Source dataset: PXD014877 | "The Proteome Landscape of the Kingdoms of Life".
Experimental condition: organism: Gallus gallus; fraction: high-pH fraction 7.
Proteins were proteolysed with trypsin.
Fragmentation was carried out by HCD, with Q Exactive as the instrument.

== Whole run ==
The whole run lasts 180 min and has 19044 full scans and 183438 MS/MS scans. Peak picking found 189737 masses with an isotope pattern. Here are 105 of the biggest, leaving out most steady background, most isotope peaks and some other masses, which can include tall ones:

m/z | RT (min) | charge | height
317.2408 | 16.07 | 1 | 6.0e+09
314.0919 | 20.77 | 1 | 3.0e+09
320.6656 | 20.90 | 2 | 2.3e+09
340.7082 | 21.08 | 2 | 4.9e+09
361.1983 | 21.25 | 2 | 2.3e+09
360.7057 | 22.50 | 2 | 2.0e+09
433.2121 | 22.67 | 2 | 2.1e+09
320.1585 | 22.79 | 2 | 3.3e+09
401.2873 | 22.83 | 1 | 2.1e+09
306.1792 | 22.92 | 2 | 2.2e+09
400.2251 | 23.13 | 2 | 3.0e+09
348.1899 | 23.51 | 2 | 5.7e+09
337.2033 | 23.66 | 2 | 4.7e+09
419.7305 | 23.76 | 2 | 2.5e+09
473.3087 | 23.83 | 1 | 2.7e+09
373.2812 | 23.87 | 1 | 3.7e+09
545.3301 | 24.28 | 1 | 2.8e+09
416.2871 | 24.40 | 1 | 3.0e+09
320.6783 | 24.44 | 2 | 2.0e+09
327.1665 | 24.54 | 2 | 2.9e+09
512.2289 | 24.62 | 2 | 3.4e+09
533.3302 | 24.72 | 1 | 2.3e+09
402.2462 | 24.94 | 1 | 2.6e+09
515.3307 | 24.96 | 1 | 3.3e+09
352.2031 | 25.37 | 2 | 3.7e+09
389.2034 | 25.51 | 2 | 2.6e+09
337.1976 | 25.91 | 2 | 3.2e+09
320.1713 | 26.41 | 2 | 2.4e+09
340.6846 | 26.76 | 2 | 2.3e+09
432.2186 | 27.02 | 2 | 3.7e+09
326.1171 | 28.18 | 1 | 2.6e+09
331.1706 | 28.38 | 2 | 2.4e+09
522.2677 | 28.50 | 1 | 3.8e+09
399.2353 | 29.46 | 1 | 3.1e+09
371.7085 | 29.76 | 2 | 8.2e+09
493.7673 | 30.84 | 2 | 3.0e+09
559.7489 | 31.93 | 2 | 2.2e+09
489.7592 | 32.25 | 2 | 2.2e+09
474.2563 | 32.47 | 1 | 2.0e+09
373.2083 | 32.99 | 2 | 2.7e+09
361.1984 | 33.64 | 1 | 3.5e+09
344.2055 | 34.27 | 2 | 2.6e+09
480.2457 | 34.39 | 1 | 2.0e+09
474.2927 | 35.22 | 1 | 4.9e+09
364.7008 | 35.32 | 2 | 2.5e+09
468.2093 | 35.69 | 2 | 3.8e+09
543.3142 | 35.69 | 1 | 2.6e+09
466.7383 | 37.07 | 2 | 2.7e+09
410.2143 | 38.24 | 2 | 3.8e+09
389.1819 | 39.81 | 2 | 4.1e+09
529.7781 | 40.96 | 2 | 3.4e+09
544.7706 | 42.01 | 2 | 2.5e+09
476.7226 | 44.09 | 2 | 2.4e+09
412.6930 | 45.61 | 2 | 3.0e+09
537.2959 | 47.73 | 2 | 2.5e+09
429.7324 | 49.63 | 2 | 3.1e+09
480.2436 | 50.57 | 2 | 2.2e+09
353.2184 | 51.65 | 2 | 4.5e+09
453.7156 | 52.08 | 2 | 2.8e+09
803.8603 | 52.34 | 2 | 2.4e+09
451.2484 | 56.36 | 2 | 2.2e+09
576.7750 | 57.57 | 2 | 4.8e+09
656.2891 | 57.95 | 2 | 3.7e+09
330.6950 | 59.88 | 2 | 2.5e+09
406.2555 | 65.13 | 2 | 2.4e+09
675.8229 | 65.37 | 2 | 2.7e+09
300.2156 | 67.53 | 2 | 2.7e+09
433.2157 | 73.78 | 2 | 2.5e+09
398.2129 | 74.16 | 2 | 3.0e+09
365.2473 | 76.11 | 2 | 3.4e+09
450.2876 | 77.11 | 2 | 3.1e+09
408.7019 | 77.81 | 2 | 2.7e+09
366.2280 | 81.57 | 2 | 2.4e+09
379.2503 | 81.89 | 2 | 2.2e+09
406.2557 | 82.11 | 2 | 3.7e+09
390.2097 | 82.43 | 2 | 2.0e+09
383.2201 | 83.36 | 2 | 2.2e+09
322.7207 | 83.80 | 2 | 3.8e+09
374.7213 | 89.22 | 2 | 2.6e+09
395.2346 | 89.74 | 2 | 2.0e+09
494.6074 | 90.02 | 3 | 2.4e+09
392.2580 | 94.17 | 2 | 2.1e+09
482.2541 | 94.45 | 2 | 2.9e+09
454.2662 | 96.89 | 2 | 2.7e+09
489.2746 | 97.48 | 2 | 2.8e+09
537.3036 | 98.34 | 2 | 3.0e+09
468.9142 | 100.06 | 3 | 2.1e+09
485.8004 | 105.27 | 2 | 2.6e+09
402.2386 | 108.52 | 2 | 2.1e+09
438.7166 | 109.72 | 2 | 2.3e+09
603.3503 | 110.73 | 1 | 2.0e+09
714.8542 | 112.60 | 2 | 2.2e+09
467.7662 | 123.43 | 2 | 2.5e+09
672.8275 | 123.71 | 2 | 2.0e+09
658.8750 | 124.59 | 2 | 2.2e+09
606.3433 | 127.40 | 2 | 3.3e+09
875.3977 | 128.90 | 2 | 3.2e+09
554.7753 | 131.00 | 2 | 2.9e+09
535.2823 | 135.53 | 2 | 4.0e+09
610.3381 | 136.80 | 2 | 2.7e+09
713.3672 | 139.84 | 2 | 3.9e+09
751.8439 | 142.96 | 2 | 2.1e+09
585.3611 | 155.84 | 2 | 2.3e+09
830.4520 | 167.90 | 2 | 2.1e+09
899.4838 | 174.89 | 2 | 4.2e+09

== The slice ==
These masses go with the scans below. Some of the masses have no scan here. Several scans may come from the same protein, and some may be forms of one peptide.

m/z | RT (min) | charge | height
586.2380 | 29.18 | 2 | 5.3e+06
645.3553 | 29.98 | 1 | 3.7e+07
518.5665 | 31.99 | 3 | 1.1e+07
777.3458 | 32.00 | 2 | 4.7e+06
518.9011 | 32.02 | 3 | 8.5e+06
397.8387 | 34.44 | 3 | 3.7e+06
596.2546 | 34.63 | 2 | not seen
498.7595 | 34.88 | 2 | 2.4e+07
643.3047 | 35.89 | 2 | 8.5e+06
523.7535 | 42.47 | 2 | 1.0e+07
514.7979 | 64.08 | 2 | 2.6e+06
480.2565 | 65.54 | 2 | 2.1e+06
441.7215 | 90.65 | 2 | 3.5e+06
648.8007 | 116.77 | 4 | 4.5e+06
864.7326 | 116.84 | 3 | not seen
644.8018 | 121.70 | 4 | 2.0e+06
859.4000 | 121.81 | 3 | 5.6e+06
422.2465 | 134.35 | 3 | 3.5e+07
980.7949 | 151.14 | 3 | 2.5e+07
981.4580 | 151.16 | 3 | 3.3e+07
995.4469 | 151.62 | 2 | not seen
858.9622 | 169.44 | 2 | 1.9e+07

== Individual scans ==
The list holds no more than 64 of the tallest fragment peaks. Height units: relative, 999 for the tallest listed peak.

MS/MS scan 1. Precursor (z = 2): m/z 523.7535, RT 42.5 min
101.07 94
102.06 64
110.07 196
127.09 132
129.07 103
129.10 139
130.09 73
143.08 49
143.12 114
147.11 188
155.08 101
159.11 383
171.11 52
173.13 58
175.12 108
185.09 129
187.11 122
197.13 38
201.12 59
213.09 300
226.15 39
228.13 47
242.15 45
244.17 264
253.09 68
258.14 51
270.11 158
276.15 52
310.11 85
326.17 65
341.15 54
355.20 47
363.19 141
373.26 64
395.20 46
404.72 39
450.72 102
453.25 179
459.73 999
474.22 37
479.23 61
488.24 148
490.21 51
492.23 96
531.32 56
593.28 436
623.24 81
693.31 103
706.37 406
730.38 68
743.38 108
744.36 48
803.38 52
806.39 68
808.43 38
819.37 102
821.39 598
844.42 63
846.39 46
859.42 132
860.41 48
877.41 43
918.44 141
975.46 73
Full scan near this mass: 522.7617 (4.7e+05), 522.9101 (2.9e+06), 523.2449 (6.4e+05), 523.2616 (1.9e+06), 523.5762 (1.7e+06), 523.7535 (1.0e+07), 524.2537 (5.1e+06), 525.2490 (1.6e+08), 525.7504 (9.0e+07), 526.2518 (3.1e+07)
Fragment matches:
- y1 +K, 147.11
- y2 +E, 276.15
- y3 +S, 363.19
- y4 +E, 492.23
- y5 +T, 593.28
- y6 +L, 706.37
- y7 +D, 821.39
- y8 +P, 918.44
- y8++, 459.73
- y9 +G, 975.46
- y9++, 488.24
- b2 +AG, 129.07
- b4 +PD, 341.15
- y1-H2O, 129.10
- y1-NH3, 130.09
- y2-H2O, 258.14
- y4-H2O, 474.22
- y7-H2O, 803.38
- y8-H2O++, 450.72
- y9-H2O++, 479.23
- a2, 101.07
- int. GP-CO, 127.09
- int. GP, 155.08
- int. PD-CO, 185.09
- int. PD, 213.09
- int. GPD, 270.11
- int. PDL, 326.17
- immonium E, 102.06
Interpretation: AGPDLTESEK
Match confidence: 99%
Alternative assignments: none
From: Sorbin and SH3 domain containing 1 (SORBS1, A0A8V0ZRJ2)

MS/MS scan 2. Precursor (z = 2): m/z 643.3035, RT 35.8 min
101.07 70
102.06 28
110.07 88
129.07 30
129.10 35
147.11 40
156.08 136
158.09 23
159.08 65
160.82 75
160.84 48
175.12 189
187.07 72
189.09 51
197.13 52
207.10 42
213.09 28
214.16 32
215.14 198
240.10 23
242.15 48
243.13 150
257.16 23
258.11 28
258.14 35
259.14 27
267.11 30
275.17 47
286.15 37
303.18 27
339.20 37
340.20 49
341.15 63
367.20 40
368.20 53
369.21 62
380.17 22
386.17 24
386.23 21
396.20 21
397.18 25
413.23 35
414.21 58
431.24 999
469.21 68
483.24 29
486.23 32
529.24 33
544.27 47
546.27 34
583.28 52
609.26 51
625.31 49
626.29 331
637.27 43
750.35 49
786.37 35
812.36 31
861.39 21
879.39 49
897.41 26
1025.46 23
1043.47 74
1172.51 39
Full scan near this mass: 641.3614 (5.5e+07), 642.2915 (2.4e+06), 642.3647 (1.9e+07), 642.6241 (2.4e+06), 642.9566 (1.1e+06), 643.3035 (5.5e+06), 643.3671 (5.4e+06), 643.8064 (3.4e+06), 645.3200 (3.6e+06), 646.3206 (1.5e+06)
Fragment matches:
- y2 +TS, 207.10
- y5 +HIS, 544.27
- y7 +NQ, 786.37
- y9 +EQ, 1043.47
- y10 +E, 1172.51
- b2 +IE, 243.13
- b7, 879.39
- y2-H2O, 189.09
- y8-NH3, 897.41
- y9-H2O, 1025.46
- b7-H2O, 861.39
- a2, 215.14
- immonium Q, 101.07
- immonium E, 102.06
- immonium H, 110.07
Interpretation: IEEQNQHISTS
Match confidence: 99%
Alternative assignments: none
From: Receptor interacting serine/threonine kinase 1 (RIPK1, Q5F3U2)

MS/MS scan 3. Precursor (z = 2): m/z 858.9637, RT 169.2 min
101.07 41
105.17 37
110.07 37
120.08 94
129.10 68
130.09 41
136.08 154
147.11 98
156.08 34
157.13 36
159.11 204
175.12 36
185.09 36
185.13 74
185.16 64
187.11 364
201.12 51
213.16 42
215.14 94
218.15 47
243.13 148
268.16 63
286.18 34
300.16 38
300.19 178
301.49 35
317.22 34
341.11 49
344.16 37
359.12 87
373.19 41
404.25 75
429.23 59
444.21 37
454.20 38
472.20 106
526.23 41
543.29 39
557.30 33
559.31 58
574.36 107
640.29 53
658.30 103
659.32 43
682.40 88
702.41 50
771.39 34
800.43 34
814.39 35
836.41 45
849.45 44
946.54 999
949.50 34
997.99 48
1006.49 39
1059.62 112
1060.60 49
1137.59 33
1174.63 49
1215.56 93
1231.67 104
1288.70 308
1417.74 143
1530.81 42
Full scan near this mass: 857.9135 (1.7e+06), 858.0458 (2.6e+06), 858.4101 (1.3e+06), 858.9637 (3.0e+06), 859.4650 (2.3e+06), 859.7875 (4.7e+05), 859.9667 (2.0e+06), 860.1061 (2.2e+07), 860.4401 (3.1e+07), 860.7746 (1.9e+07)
Fragment matches:
- y1 +K, 147.11
- y3 +GL, 317.22
- y4 +S, 404.25
- y6 +GL, 574.36
- y7 +Q, 702.41
- y9 +PF, 946.54
- y10 +I, 1059.62
- y11 +D, 1174.63
- y12 +G, 1231.67
- y13 +G, 1288.70
- y14 +E, 1417.74
- y15 +L, 1530.81
- b2 +SV, 187.11
- b3 +L, 300.19
- b4 +E, 429.23
- b7 +GGD, 658.30
- b8 +I, 771.39
- y1-H2O, 129.10
- y1-NH3, 130.09
- b7-H2O, 640.29
- a2, 159.11
- int. VL-CO, 185.16
- int. LS, 201.12
- int. VL, 213.16
- int. LE-CO, 215.14
- int. LE, 243.13
- int. LEG, 300.16
- int. EGGD, 359.12
- int. PFQ, 373.19
- int. PFQGL, 543.29
- immonium Q, 101.07
- immonium F, 120.08
Interpretation: SVLEGGDIPFQGLSGLK
Match confidence: 99%
Alternative assignments: none
From: Sorbin and SH3 domain containing 1 (SORBS1, A0A8V0ZRJ2)

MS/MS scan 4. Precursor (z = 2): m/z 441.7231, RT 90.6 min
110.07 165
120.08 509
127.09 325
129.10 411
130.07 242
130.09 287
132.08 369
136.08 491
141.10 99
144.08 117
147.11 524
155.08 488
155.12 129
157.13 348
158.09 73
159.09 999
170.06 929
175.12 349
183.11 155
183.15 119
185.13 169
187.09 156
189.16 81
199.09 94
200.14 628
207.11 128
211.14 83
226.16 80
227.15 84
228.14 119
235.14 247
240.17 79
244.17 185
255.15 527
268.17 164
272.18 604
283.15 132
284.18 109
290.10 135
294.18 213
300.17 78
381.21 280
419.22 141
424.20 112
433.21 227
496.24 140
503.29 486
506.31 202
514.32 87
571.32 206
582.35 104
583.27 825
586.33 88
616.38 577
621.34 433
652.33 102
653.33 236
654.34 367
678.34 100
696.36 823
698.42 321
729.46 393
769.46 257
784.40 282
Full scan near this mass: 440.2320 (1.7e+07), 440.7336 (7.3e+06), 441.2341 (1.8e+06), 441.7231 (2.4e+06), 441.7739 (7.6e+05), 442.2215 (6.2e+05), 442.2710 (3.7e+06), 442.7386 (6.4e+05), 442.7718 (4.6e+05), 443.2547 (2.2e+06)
Fragment matches:
- y1 +K, 147.11
- y2 +F, 294.18
- y3 +S, 381.21
- y4 +D, 496.24
- y5 +S, 583.27
- y6 +L, 696.36
- b2 +WL, 300.17
- y1-H2O, 129.10
- y1-NH3, 130.09
- a2, 272.18
- parent-NH3++, 433.21
- int. SDS, 290.10
- immonium F, 120.08
- immonium W, 159.09
Interpretation: WLSDSFK
Match confidence: 99%
Alternative assignments: none
From: Mitoguardin 2 (MIGA2, A0A8V1AHD1)

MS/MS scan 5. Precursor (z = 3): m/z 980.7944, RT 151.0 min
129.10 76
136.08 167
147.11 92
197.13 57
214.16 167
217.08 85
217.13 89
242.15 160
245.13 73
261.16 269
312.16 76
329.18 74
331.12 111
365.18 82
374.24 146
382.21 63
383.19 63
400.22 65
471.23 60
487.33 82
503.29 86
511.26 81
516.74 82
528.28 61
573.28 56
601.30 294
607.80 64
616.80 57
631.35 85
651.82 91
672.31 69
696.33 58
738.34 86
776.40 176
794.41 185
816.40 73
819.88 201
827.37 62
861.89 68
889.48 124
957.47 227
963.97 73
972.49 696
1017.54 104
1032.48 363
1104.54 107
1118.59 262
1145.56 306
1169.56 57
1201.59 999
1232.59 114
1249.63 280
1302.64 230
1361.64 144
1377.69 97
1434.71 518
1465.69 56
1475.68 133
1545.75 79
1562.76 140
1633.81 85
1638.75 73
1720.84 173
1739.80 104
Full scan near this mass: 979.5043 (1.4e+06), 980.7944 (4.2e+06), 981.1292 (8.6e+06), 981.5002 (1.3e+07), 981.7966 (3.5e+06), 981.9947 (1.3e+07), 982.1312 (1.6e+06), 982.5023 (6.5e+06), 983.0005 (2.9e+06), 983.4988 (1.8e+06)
Fragment matches:
- y1 +K, 147.11
- y4 +NLE, 503.29
- y5 +Q, 631.35
- y6 +Y, 794.41
- y7 +Y, 957.47
- y8 +F, 1104.54
- y9 +P, 1201.59
- y9++, 601.30
- y10 +T, 1302.64
- y10++, 651.82
- y11 +Y, 1465.69
- b4, 471.23
- b7 +PTF, 816.40
- b9 +SE, 1032.48
- b9++, 516.74
- b10 +I, 1145.56
- b10++, 573.28
- b11 +S, 1232.59
- b11++, 616.80
- b12 +E, 1361.64
- b13 +N, 1475.68
- b13++, 738.34
- b14 +Y, 1638.75
- b14++, 819.88
- b15 +T, 1739.80
- y1-H2O, 129.10
- y6-H2O, 776.40
- b11-H2O++, 607.80
- b12-H2O++, 672.31
- b15-NH3++, 861.89
- int. SE, 217.08
- int. PF-CO, 217.13
- int. PF, 245.13
- int. SEN, 331.12
- immonium Y, 136.08
Interpretation: AENRPTFSEISENYTPFYYQNLEK
Match confidence: 99%
Alternative assignments: none
From: Receptor interacting serine/threonine kinase 1 (RIPK1, Q5F3U2)
Apparently also in the isolation window: QLSAQGQMTQLC[+57.0215]ELINK, 2+, precursor 981.49. Ions: b2 242.15, y2 261.16, b3 329.18, y3 374.24, b4 400.22, y4 487.33, y7 889.48, y8 1017.54, y9 1118.59, y10 1249.63, y11 1377.69, y12 1434.71, y13 1562.76, y14 1633.81, y15 1720.84

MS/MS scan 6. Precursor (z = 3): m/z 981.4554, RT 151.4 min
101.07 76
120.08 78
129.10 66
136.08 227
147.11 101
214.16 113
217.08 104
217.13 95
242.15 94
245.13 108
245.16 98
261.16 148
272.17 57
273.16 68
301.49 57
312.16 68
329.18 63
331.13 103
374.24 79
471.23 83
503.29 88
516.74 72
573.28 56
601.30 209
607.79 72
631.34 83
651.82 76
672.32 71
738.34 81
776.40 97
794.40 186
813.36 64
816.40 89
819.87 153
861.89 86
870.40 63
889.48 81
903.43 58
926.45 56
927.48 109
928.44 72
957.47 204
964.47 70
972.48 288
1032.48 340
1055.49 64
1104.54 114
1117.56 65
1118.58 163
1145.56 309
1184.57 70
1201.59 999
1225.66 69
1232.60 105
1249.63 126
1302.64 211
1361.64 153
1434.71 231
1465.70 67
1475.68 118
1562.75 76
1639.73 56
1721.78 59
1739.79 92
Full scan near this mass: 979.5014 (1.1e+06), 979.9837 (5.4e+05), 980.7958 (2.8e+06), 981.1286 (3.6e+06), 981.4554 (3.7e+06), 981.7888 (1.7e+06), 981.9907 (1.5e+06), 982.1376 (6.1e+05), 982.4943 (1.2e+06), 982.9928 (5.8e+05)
Fragment matches:
- y1 +K, 147.11
- y4 +NLE, 503.29
- y5 +Q, 631.34
- y6 +Y, 794.40
- y7 +Y, 957.47
- y8 +F, 1104.54
- y9 +P, 1201.59
- y9++, 601.30
- y10 +T, 1302.64
- y10++, 651.82
- y11 +Y, 1465.70
- b4, 471.23
- b7 +PTF, 816.40
- b8 +S, 903.43
- b9 +E, 1032.48
- b9++, 516.74
- b10 +I, 1145.56
- b10++, 573.28
- b11 +S, 1232.60
- b12 +E, 1361.64
- b13 +N, 1475.68
- b13++, 738.34
- b14++ +Y, 819.87
- b15 +T, 1739.79
- b15++, 870.40
- y1-H2O, 129.10
- y6-H2O, 776.40
- y9-NH3, 1184.57
- b11-H2O++, 607.79
- b12-H2O++, 672.32
- b15-H2O, 1721.78
- b15-NH3++, 861.89
- a10, 1117.56
- int. SE, 217.08
- int. PF-CO, 217.13
- int. PF, 245.13
- int. SEN, 331.13
- int. PFYYQN, 813.36
- immonium Q, 101.07
- immonium F, 120.08
- immonium Y, 136.08
Interpretation: AENRPTFSEISENYTPFYYQNLEK with an M+2 precursor
Match confidence: 90%
Alternative assignments: none
From: Receptor interacting serine/threonine kinase 1 (RIPK1, Q5F3U2)

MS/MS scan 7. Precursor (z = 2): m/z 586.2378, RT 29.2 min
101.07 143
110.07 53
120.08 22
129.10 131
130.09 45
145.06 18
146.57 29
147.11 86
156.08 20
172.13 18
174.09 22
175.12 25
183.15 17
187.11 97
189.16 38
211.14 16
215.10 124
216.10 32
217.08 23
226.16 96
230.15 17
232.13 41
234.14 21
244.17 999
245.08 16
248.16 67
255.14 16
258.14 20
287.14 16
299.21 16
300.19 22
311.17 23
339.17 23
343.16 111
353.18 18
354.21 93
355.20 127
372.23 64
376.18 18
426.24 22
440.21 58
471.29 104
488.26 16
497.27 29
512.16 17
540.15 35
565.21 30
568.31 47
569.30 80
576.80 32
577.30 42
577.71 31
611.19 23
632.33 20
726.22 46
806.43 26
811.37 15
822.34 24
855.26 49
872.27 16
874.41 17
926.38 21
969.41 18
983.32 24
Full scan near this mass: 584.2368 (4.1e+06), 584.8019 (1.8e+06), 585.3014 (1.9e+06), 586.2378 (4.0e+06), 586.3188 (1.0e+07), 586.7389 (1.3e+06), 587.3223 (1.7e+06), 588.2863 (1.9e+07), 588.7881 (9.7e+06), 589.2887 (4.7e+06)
Fragment matches:
- y1 +K, 147.11
- y2 +S, 234.14
- y5 +FST, 569.30
- b2 +DE, 245.08
- y1-H2O, 129.10
- y1-NH3, 130.09
- a2, 217.08
- immonium F, 120.08
Interpretation: DEEGDGFSTSK
Match confidence: 15%
Alternative assignments: DEDSDSYSPR with an M+1 precursor 15%; anything else 70%

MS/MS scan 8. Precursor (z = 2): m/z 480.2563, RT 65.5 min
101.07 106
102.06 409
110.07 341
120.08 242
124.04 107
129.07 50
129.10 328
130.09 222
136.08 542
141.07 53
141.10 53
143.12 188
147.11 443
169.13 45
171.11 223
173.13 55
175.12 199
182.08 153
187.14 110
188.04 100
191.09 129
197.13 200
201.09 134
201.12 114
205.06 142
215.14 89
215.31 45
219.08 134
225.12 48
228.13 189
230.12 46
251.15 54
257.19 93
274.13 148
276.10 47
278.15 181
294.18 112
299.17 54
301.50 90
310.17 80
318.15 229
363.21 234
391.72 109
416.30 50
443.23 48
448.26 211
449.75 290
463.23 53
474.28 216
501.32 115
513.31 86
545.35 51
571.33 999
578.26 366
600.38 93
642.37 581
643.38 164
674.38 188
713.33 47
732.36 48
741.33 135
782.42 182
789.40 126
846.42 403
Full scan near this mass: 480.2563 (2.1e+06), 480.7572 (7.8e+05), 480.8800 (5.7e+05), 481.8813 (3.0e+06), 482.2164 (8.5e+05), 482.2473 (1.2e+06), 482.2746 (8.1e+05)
Fragment matches: none made
Interpretation: none found

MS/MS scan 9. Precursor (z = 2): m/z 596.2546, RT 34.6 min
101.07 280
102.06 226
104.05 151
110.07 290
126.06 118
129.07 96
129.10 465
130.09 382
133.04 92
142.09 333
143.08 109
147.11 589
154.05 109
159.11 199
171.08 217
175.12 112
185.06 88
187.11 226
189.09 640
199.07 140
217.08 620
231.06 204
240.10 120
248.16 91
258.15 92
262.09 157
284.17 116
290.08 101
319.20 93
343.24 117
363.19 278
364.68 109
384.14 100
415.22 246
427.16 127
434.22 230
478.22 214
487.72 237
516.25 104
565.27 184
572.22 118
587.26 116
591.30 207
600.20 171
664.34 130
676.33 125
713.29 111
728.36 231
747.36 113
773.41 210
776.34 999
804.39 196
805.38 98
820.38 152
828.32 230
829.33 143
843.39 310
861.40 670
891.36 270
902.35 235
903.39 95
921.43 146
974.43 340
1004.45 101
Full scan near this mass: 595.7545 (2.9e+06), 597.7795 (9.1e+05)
Fragment matches:
- y1 +K, 147.11
- y3 +SE, 363.19
- y4 +D, 478.22
- y5 +I, 591.30
- y6 +H, 728.36
- y6++, 364.68
- y7 +D, 843.39
- y8 +M, 974.43
- y8++, 487.72
- b2 +SE, 217.08
- b5 +MDH, 600.20
- b6 +I, 713.29
- b7 +D, 828.32
- y1-H2O, 129.10
- y1-NH3, 130.09
- y2-H2O, 258.15
- b2-H2O, 199.07
- a2, 189.09
- a5, 572.22
- int. MDH, 384.14
- immonium E, 102.06
- immonium M, 104.05
- immonium H, 110.07
Interpretation: SEMDHIDSEK with an M+1 precursor
Match confidence: 99%
Alternative assignments: none
From: Sorbin and SH3 domain containing 1 (SORBS1, A0A8V0ZRJ2)

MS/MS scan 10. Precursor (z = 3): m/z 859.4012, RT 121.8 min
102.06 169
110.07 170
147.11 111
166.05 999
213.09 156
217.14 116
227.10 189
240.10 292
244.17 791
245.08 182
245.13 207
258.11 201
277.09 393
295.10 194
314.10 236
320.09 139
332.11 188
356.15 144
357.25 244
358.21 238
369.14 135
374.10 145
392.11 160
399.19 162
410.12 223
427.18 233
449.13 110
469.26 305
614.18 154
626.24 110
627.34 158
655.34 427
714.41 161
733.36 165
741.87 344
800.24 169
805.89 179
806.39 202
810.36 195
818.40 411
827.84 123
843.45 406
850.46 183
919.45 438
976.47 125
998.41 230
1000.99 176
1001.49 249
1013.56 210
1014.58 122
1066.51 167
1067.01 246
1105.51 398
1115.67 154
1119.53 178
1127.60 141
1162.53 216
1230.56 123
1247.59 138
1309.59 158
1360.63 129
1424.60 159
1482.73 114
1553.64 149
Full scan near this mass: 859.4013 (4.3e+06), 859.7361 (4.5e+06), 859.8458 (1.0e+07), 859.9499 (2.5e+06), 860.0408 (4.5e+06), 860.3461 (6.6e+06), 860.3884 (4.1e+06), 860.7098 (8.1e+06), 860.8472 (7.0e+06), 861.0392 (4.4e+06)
Fragment matches:
- y1 +K, 147.11
- y7, 810.36
- y15++, 805.89
- y17++ +NI, 919.45
- y18++ +Y, 1000.99
- y19++ +M, 1066.51
- b2 +ED, 245.08
- b3 +S, 332.11
- b3-H2O, 314.10
- b4-H2O, 427.18
- a1, 102.06
- immonium H, 110.07
- y15++ isotope, 806.39
- y18++ isotope, 1001.49
- y19++ isotope, 1067.01
Interpretation: EDSIMYNITNSSGIQIGSHNHMK
Match confidence: 90%
Alternative assignments: none
From: Receptor interacting serine/threonine kinase 1 (RIPK1, Q5F3U2)

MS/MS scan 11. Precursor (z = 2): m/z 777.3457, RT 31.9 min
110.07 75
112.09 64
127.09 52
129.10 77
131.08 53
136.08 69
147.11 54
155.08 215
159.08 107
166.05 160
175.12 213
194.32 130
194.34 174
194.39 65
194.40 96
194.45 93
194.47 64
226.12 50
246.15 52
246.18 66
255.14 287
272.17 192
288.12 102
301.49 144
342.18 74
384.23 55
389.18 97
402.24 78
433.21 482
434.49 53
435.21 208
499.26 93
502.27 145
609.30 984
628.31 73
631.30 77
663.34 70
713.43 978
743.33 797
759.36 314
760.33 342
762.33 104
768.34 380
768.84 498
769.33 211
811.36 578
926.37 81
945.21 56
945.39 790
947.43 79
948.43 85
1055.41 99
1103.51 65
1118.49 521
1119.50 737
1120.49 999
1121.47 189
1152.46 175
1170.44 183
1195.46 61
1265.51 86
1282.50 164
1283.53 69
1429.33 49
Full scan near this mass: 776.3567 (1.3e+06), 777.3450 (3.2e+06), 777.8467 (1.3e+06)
Fragment matches:
- y1 +R, 175.12
- y2 +P, 272.17
- y5 +SYS, 609.30
- y7 +SD, 811.36
- y8 +D, 926.37
- y9 +E, 1055.41
- y10 +D, 1170.44
- b3 +LNR, 384.23
- b4 +D, 499.26
- b5 +E, 628.31
- b6 +D, 743.33
- b8 +SD, 945.39
- b11 +SYS, 1282.50
- y2-NH3, 255.14
- y3-NH3, 342.18
- y10-H2O, 1152.46
- b11-NH3, 1265.51
- parent-H2O++, 768.34
- parent-NH3++, 768.84
- immonium R-NH3, 112.09
- immonium Y, 136.08
Interpretation: LNRDEDSDSYSPR
Match confidence: 99%
Alternative assignments: none
From: Sorbin and SH3 domain containing 1 (SORBS1, A0A8V0ZRJ2)

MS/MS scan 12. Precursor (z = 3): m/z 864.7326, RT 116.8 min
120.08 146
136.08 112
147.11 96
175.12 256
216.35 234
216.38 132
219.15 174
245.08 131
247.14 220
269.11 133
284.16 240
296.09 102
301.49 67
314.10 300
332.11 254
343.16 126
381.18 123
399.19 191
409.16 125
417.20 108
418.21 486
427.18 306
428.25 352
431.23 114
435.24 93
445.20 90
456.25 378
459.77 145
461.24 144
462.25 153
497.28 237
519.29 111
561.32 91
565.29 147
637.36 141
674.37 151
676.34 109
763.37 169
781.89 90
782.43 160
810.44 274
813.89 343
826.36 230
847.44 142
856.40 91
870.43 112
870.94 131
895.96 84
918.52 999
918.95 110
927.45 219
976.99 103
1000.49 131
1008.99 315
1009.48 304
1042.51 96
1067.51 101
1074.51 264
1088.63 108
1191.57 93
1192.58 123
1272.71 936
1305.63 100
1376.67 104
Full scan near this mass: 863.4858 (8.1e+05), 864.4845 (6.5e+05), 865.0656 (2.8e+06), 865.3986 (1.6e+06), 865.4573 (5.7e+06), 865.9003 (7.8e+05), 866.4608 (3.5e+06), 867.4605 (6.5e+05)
Against scan 10, this peptide measures about 15.99 Da heavier. Shared peaks include scan 10's b2, b3 and y1. Shifted by that mass, divided by the ion's charge: scan 10's y7 to 826.36, y15++ to 813.89, y17++ to 927.45, y18++ to 1008.99, y19++ to 1074.51.
Fragment matches:
- y1 +K, 147.11
- y7, 826.36
- y9 +QI, 1067.51
- y14++, 763.37
- y15++ +T, 813.89
- y16++ +I, 870.43
- y17++ +N, 927.45
- y18++ +Y, 1008.99
- y19++ +M, 1074.51
- b2 +ED, 245.08
- b3 +S, 332.11
- b4 +I, 445.20
- y15-CH4SO++, 781.89
- y18-CH4SO++, 976.99
- y19-CH4SO++, 1042.51
- b3-H2O, 314.10
- b4-H2O, 427.18
- a4, 417.20
- immonium Y, 136.08
- y16++ isotope, 870.94
Interpretation: EDSIMYNITNSSGIQIGSHNHM[+15.9949]K
Match confidence: 99%
Alternative assignments: none
From: Receptor interacting serine/threonine kinase 1 (RIPK1, Q5F3U2)

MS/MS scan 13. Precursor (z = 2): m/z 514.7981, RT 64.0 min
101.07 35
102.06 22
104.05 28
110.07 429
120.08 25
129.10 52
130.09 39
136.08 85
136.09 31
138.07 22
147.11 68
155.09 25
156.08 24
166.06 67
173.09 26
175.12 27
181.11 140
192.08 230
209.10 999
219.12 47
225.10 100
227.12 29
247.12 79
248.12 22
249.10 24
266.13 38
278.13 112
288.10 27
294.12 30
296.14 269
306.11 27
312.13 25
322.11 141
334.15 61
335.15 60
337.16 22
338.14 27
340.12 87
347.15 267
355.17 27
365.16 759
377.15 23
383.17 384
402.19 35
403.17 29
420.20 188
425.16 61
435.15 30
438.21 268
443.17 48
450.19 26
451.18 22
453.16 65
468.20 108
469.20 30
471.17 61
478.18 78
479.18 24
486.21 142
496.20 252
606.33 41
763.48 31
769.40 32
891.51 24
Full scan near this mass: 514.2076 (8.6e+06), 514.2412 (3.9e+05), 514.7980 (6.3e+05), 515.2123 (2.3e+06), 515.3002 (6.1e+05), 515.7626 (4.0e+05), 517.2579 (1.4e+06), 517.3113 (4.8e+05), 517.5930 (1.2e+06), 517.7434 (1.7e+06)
Fragment matches:
- y1 +K, 147.11
- y6, 763.48
- b2 +HQ, 266.13
- b5 +IVQ, 606.33
- b6 +Y, 769.40
- y1-H2O, 129.10
- y1-NH3, 130.09
- b2-H2O, 248.12
- b2-NH3, 249.10
- immonium Q, 101.07
- immonium H, 110.07
- immonium Y, 136.08
Interpretation: HQIVQYLK
Match confidence: 85%
Alternative assignments: HQLVQYLK 5%
From: Mitoguardin 2 (MIGA2, A0A8V1AHD1)

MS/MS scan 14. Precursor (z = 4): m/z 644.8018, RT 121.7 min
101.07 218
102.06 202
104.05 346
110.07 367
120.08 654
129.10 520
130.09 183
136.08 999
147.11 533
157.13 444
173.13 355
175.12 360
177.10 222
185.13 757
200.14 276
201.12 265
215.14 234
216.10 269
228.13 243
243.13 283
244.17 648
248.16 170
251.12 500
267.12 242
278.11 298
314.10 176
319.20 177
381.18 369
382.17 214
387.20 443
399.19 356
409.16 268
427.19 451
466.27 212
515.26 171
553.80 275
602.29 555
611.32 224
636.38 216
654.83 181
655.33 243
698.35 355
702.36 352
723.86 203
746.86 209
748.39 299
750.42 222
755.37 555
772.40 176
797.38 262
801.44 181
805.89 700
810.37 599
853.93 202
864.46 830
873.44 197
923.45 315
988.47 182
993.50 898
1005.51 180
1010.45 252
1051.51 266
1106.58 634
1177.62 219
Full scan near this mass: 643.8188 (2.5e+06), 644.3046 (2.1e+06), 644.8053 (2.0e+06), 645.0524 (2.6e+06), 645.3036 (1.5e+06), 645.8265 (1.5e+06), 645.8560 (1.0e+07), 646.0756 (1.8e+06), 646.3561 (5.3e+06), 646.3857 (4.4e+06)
Same neutral mass as scan 10, at another charge and at about the same time. The peaks in common include scan 10's y1, y7 and y15++.
Fragment matches:
- y1 +K, 147.11
- y7, 810.37
- y8 +I, 923.45
- y9 +Q, 1051.51
- y11++ +GI, 611.32
- y12++ +S, 654.83
- y13++ +S, 698.35
- y14++ +N, 755.37
- y15++ +T, 805.89
- y1-H2O, 129.10
- y1-NH3, 130.09
- y14-NH3++, 746.86
- y15-NH3++, 797.38
- b3-H2O, 314.10
- b4-H2O, 427.19
- a1, 102.06
- immonium Q, 101.07
- immonium M, 104.05
- immonium H, 110.07
- immonium Y, 136.08
- y12++ isotope, 655.33
Interpretation: EDSIMYNITNSSGIQIGSHNHMK
Match confidence: 90%
Alternative assignments: none
From: Receptor interacting serine/threonine kinase 1 (RIPK1, Q5F3U2)

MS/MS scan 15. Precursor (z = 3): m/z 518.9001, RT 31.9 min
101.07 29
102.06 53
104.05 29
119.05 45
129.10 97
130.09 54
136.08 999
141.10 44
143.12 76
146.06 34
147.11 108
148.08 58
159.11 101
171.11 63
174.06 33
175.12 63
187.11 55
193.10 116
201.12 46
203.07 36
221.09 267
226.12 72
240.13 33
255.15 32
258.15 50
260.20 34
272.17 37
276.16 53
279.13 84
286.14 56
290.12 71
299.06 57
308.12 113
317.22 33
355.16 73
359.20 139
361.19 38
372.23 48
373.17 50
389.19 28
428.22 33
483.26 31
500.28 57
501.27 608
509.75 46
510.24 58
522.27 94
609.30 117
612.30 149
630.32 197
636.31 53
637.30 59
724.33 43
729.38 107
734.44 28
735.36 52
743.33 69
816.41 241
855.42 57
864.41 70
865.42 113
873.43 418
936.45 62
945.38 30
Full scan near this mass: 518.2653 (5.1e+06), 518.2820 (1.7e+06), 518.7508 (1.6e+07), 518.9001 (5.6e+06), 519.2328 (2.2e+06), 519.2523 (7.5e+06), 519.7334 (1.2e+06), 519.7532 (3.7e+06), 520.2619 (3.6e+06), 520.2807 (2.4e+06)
Fragment matches:
- y1 +R, 175.12
- y2 +P, 272.17
- y3 +S, 359.20
- y4 +Y, 522.27
- y5 +S, 609.30
- y6 +D, 724.33
- b6, 743.33
- b8 +SD, 945.38
- y2-NH3, 255.15
- immonium E, 102.06
- immonium Y, 136.08
Interpretation: LNRDEDSDSYSPR with an M+1 precursor
Match confidence: 98%
Alternative assignments: none
From: Sorbin and SH3 domain containing 1 (SORBS1, A0A8V0ZRJ2)

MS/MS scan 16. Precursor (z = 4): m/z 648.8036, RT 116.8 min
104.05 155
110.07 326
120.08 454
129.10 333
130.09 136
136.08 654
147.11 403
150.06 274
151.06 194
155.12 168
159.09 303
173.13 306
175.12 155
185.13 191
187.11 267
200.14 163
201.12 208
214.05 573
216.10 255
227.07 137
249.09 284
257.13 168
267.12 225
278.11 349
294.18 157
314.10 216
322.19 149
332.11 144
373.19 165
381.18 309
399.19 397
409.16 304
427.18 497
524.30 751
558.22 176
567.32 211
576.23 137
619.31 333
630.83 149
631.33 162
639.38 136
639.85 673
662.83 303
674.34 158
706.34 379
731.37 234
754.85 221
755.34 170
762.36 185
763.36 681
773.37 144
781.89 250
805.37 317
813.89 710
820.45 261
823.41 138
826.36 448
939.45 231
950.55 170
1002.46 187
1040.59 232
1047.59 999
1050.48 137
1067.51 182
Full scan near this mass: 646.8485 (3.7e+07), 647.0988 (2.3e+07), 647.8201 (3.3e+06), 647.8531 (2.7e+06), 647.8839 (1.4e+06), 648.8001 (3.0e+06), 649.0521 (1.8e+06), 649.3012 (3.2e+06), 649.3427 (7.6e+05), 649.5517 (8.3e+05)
The same neutral mass as scan 12, in a different charge state and at about the same time. Shared peaks include scan 12's b3, y1, y7, y9, y14++ and y15++.
Fragment matches:
- y1 +K, 147.11
- y7, 826.36
- y8 +I, 939.45
- y9 +Q, 1067.51
- y11++ +GI, 619.31
- y12++ +S, 662.83
- y13++ +S, 706.34
- y14++ +N, 763.36
- y15++ +T, 813.89
- b3 +EDS, 332.11
- b5 +IM, 576.23
- y1-H2O, 129.10
- y1-NH3, 130.09
- y7-CH4SO, 762.36
- y9-NH3, 1050.48
- y12-CH4SO++, 630.83
- y13-CH4SO++, 674.34
- y14-CH4SO++, 731.37
- y14-NH3++, 754.85
- y15-CH4SO++, 781.89
- y15-NH3++, 805.37
- b2-H2O, 227.07
- b3-H2O, 314.10
- b4-H2O, 427.18
- b5-H2O, 558.22
- immonium M, 104.05
- immonium H, 110.07
- immonium Y, 136.08
- y12-CH4SO++ isotope, 631.33
Interpretation: EDSIMYNITNSSGIQIGSHNHM[+15.9949]K
Match confidence: 98%
Alternative assignments: none
From: Receptor interacting serine/threonine kinase 1 (RIPK1, Q5F3U2)

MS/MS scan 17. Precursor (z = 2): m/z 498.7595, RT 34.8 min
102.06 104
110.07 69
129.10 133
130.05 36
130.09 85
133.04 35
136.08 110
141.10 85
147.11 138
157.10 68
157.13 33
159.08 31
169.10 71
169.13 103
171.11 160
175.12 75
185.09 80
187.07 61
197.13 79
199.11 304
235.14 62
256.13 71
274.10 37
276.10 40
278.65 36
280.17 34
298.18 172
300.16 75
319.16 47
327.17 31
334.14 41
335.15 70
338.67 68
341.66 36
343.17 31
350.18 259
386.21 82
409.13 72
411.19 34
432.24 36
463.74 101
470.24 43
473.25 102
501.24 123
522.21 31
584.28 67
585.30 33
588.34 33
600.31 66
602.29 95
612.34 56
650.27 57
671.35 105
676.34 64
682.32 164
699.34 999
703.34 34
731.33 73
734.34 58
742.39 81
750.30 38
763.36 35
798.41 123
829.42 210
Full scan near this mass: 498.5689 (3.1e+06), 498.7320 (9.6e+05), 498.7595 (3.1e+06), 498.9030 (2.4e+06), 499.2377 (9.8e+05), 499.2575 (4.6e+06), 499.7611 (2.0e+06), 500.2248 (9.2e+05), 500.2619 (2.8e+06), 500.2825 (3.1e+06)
Fragment matches:
- y3 +RPN, 386.21
- y4 +S, 473.25
- y5 +E, 602.29
- y6 +P, 699.34
- y6++, 350.18
- y7 +V, 798.41
- b2 +TP, 199.11
- b3 +V, 298.18
- y5-H2O, 584.28
- y6-NH3, 682.32
- y6-NH3++, 341.66
- b3-H2O, 280.17
- a2, 171.11
- int. PV-CO, 169.13
- int. PV, 197.13
- int. PESR, 470.24
- immonium E, 102.06
Interpretation: TPVPESRPN
Match confidence: 99%
Alternative assignments: none
From: Receptor interacting serine/threonine kinase 1 (RIPK1, Q5F3U2)

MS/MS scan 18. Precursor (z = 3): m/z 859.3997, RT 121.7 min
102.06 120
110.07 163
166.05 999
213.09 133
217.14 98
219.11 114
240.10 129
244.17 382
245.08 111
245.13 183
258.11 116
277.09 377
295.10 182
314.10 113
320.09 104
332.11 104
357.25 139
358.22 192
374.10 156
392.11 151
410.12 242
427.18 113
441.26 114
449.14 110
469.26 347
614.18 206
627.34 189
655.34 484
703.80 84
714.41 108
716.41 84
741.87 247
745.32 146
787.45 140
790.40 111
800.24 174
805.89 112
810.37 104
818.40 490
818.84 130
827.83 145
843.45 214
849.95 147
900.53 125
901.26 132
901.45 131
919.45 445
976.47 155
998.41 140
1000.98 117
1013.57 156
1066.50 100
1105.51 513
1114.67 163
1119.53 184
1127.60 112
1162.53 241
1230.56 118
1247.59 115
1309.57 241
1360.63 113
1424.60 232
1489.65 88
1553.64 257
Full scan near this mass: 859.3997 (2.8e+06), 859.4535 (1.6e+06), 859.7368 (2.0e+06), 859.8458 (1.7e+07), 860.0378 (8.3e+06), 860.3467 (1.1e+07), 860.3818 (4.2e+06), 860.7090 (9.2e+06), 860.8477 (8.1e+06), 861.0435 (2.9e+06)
Same precursor as scan 10 and at about the same time. The peaks in common include scan 10's b2, b3, y7, y15++, y17++, y18++ and y19++.
Fragment matches:
- y7, 810.37
- y15++, 805.89
- y17++ +NI, 919.45
- y18++ +Y, 1000.98
- y19++ +M, 1066.50
- b2 +ED, 245.08
- b3 +S, 332.11
- b3-H2O, 314.10
- b4-H2O, 427.18
- a1, 102.06
- immonium H, 110.07
Interpretation: EDSIMYNITNSSGIQIGSHNHMK
Match confidence: 90%
Alternative assignments: none
From: Receptor interacting serine/threonine kinase 1 (RIPK1, Q5F3U2)

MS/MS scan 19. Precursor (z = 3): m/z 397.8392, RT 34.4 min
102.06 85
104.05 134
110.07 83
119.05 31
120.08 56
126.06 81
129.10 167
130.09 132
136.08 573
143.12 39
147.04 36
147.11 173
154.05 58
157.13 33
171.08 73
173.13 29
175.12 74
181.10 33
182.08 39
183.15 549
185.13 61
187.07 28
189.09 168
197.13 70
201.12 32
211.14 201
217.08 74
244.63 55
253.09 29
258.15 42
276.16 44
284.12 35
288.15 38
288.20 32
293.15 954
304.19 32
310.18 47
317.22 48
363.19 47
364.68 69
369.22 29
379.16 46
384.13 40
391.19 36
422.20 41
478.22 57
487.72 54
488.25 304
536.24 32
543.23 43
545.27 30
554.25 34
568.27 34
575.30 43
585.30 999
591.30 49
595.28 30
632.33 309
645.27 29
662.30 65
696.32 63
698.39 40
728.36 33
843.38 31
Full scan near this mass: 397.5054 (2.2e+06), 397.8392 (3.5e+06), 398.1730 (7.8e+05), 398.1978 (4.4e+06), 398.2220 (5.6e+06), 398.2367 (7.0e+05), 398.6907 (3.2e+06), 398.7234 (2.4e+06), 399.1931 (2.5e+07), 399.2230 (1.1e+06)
Fragment matches:
- y1 +K, 147.11
- y2 +E, 276.16
- y3 +S, 363.19
- y4 +D, 478.22
- y5 +I, 591.30
- y6 +H, 728.36
- y6++, 364.68
- y7 +D, 843.38
- y7++, 422.20
- y8++ +M, 487.72
- b2 +SE, 217.08
- y1-H2O, 129.10
- y1-NH3, 130.09
- y2-H2O, 258.15
- y9-H2O++, 543.23
- a2, 189.09
- immonium E, 102.06
- immonium M, 104.05
- immonium H, 110.07
Interpretation: SEMDHIDSEK with an M+1 precursor
Match confidence: 99%
Alternative assignments: none
From: Sorbin and SH3 domain containing 1 (SORBS1, A0A8V0ZRJ2)

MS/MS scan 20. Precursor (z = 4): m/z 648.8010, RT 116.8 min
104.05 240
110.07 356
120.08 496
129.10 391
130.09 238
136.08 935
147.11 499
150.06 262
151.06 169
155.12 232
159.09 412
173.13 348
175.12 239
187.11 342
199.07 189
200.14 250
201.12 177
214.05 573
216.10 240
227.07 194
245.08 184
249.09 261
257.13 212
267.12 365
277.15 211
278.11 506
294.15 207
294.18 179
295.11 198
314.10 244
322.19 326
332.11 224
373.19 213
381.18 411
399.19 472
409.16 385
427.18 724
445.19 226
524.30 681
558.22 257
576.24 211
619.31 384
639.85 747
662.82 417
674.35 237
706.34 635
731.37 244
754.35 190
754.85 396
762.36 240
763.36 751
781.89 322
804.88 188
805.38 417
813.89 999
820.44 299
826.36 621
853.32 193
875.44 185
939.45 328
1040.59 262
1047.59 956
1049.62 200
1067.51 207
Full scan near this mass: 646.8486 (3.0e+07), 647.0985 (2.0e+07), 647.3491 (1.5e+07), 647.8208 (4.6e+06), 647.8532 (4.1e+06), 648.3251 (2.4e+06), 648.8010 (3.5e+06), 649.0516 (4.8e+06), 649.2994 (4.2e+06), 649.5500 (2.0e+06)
Same neutral mass as scan 12, at another charge and at about the same time. Recurring here: that scan's b2, b3, b4, y1, y7, y9, y14++ and y15++.
Fragment matches:
- y1 +K, 147.11
- y2 +M[+15.9949], 294.15
- y7, 826.36
- y8 +I, 939.45
- y9 +Q, 1067.51
- y11++ +GI, 619.31
- y12++ +S, 662.82
- y13++ +S, 706.34
- y14++ +N, 763.36
- y15++ +T, 813.89
- b2 +ED, 245.08
- b3 +S, 332.11
- b4 +I, 445.19
- b5 +M, 576.24
- y1-H2O, 129.10
- y1-NH3, 130.09
- y7-CH4SO, 762.36
- y8-CH4SO, 875.44
- y14-CH4SO++, 731.37
- y14-NH3++, 754.85
- y15-CH4SO++, 781.89
- y15-H2O++, 804.88
- y15-NH3++, 805.38
- b2-H2O, 227.07
- b3-H2O, 314.10
- b4-H2O, 427.18
- b5-H2O, 558.22
- int. SI-CO, 173.13
- int. SI, 201.12
- int. TN, 216.10
- int. MY-CO, 267.12
- int. YN, 278.11
- int. MY, 295.11
- immonium M, 104.05
- immonium H, 110.07
- immonium Y, 136.08
Interpretation: EDSIMYNITNSSGIQIGSHNHM[+15.9949]K
Match confidence: 99%
Alternative assignments: none
From: Receptor interacting serine/threonine kinase 1 (RIPK1, Q5F3U2)

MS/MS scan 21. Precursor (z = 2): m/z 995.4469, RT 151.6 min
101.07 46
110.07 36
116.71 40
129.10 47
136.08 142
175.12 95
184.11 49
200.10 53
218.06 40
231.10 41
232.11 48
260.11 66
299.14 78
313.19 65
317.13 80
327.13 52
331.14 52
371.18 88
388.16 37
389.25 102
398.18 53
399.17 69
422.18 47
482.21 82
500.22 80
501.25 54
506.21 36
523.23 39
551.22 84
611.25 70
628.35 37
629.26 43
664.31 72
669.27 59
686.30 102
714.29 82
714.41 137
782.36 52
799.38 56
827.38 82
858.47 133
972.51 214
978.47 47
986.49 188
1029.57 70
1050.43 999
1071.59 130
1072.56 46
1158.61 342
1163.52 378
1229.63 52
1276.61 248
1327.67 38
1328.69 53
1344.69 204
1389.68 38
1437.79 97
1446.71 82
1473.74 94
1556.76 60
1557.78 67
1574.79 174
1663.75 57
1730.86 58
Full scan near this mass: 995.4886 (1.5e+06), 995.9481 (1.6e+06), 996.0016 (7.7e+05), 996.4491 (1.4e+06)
Fragment matches:
- y1 +R, 175.12
- y3 +SC[+57.0215], 422.18
- y4 +E, 551.22
- y5 +L, 664.31
- y8 +PEC[+57.0215], 1050.43
- y9 +I, 1163.52
- y10 +I, 1276.61
- y11 +L, 1389.68
- y12 +G, 1446.71
- y14 +GC[+57.0215], 1663.75
- b2 +YY, 327.13
- b6, 714.29
- b7 +I, 827.38
- a2, 299.14
- a6, 686.30
- a7, 799.38
- int. C[+57.0215]GL, 331.14
- int. IPEC[+57.0215], 500.22
- int. PEC[+57.0215]LE, 629.26
- immonium Y, 136.08
Interpretation: YYGC[+57.0215]GLIIPEC[+57.0215]LESC[+57.0215]R
Match confidence: 99%
Alternative assignments: none
From: Arsenite methyltransferase (AS3MT, A0A8V0YYR3)

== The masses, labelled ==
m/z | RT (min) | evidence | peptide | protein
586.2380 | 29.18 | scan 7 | DEEGDGFSTSK (only a guess) | -
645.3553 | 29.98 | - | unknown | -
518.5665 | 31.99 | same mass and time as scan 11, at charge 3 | LNRDEDSDSYSPR | SORBS1
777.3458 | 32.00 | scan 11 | LNRDEDSDSYSPR | SORBS1
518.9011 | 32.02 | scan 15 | LNRDEDSDSYSPR with an M+1 precursor | SORBS1
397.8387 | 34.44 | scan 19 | SEMDHIDSEK with an M+1 precursor | SORBS1
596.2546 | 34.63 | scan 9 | SEMDHIDSEK with an M+1 precursor | SORBS1
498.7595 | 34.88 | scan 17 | TPVPESRPN | RIPK1
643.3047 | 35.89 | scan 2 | IEEQNQHISTS | RIPK1
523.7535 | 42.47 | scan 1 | AGPDLTESEK | SORBS1
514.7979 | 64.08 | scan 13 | HQIVQYLK | MIGA2
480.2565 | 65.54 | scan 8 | unknown | -
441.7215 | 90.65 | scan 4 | WLSDSFK | MIGA2
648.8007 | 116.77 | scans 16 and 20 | EDSIMYNITNSSGIQIGSHNHM[+15.9949]K | RIPK1
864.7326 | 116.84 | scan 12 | EDSIMYNITNSSGIQIGSHNHM[+15.9949]K | RIPK1
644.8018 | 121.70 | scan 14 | EDSIMYNITNSSGIQIGSHNHMK | RIPK1
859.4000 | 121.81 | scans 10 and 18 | EDSIMYNITNSSGIQIGSHNHMK | RIPK1
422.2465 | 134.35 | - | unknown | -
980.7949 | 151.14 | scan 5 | AENRPTFSEISENYTPFYYQNLEK | RIPK1
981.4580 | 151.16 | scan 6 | AENRPTFSEISENYTPFYYQNLEK with an M+2 precursor | RIPK1
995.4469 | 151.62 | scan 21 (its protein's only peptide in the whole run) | YYGC[+57.0215]GLIIPEC[+57.0215]LESC[+57.0215]R | AS3MT (rests on one peptide)
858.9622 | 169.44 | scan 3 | SVLEGGDIPFQGLSGLK | SORBS1

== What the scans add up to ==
- Scans 1, 3, 9, 11, 15 and 19: 4 peptides of Sorbin and SH3 domain containing 1 (SORBS1, A0A8V0ZRJ2). These scans cover residues 631-643, 661-670, 815-831 and 1094-1103 of its 1185 residues.
- Scans 2, 5, 6, 10, 12, 14, 16, 17, 18 and 20: 4 peptides of Receptor interacting serine/threonine kinase 1 (RIPK1, Q5F3U2). These scans cover residues 267-290, 486-494 and 538-571 of its 683 residues.
- Scans 4 and 13: 2 peptides of Mitoguardin 2 (MIGA2, A0A8V1AHD1). These scans cover residues 460-466 and 526-533 of its 591 residues.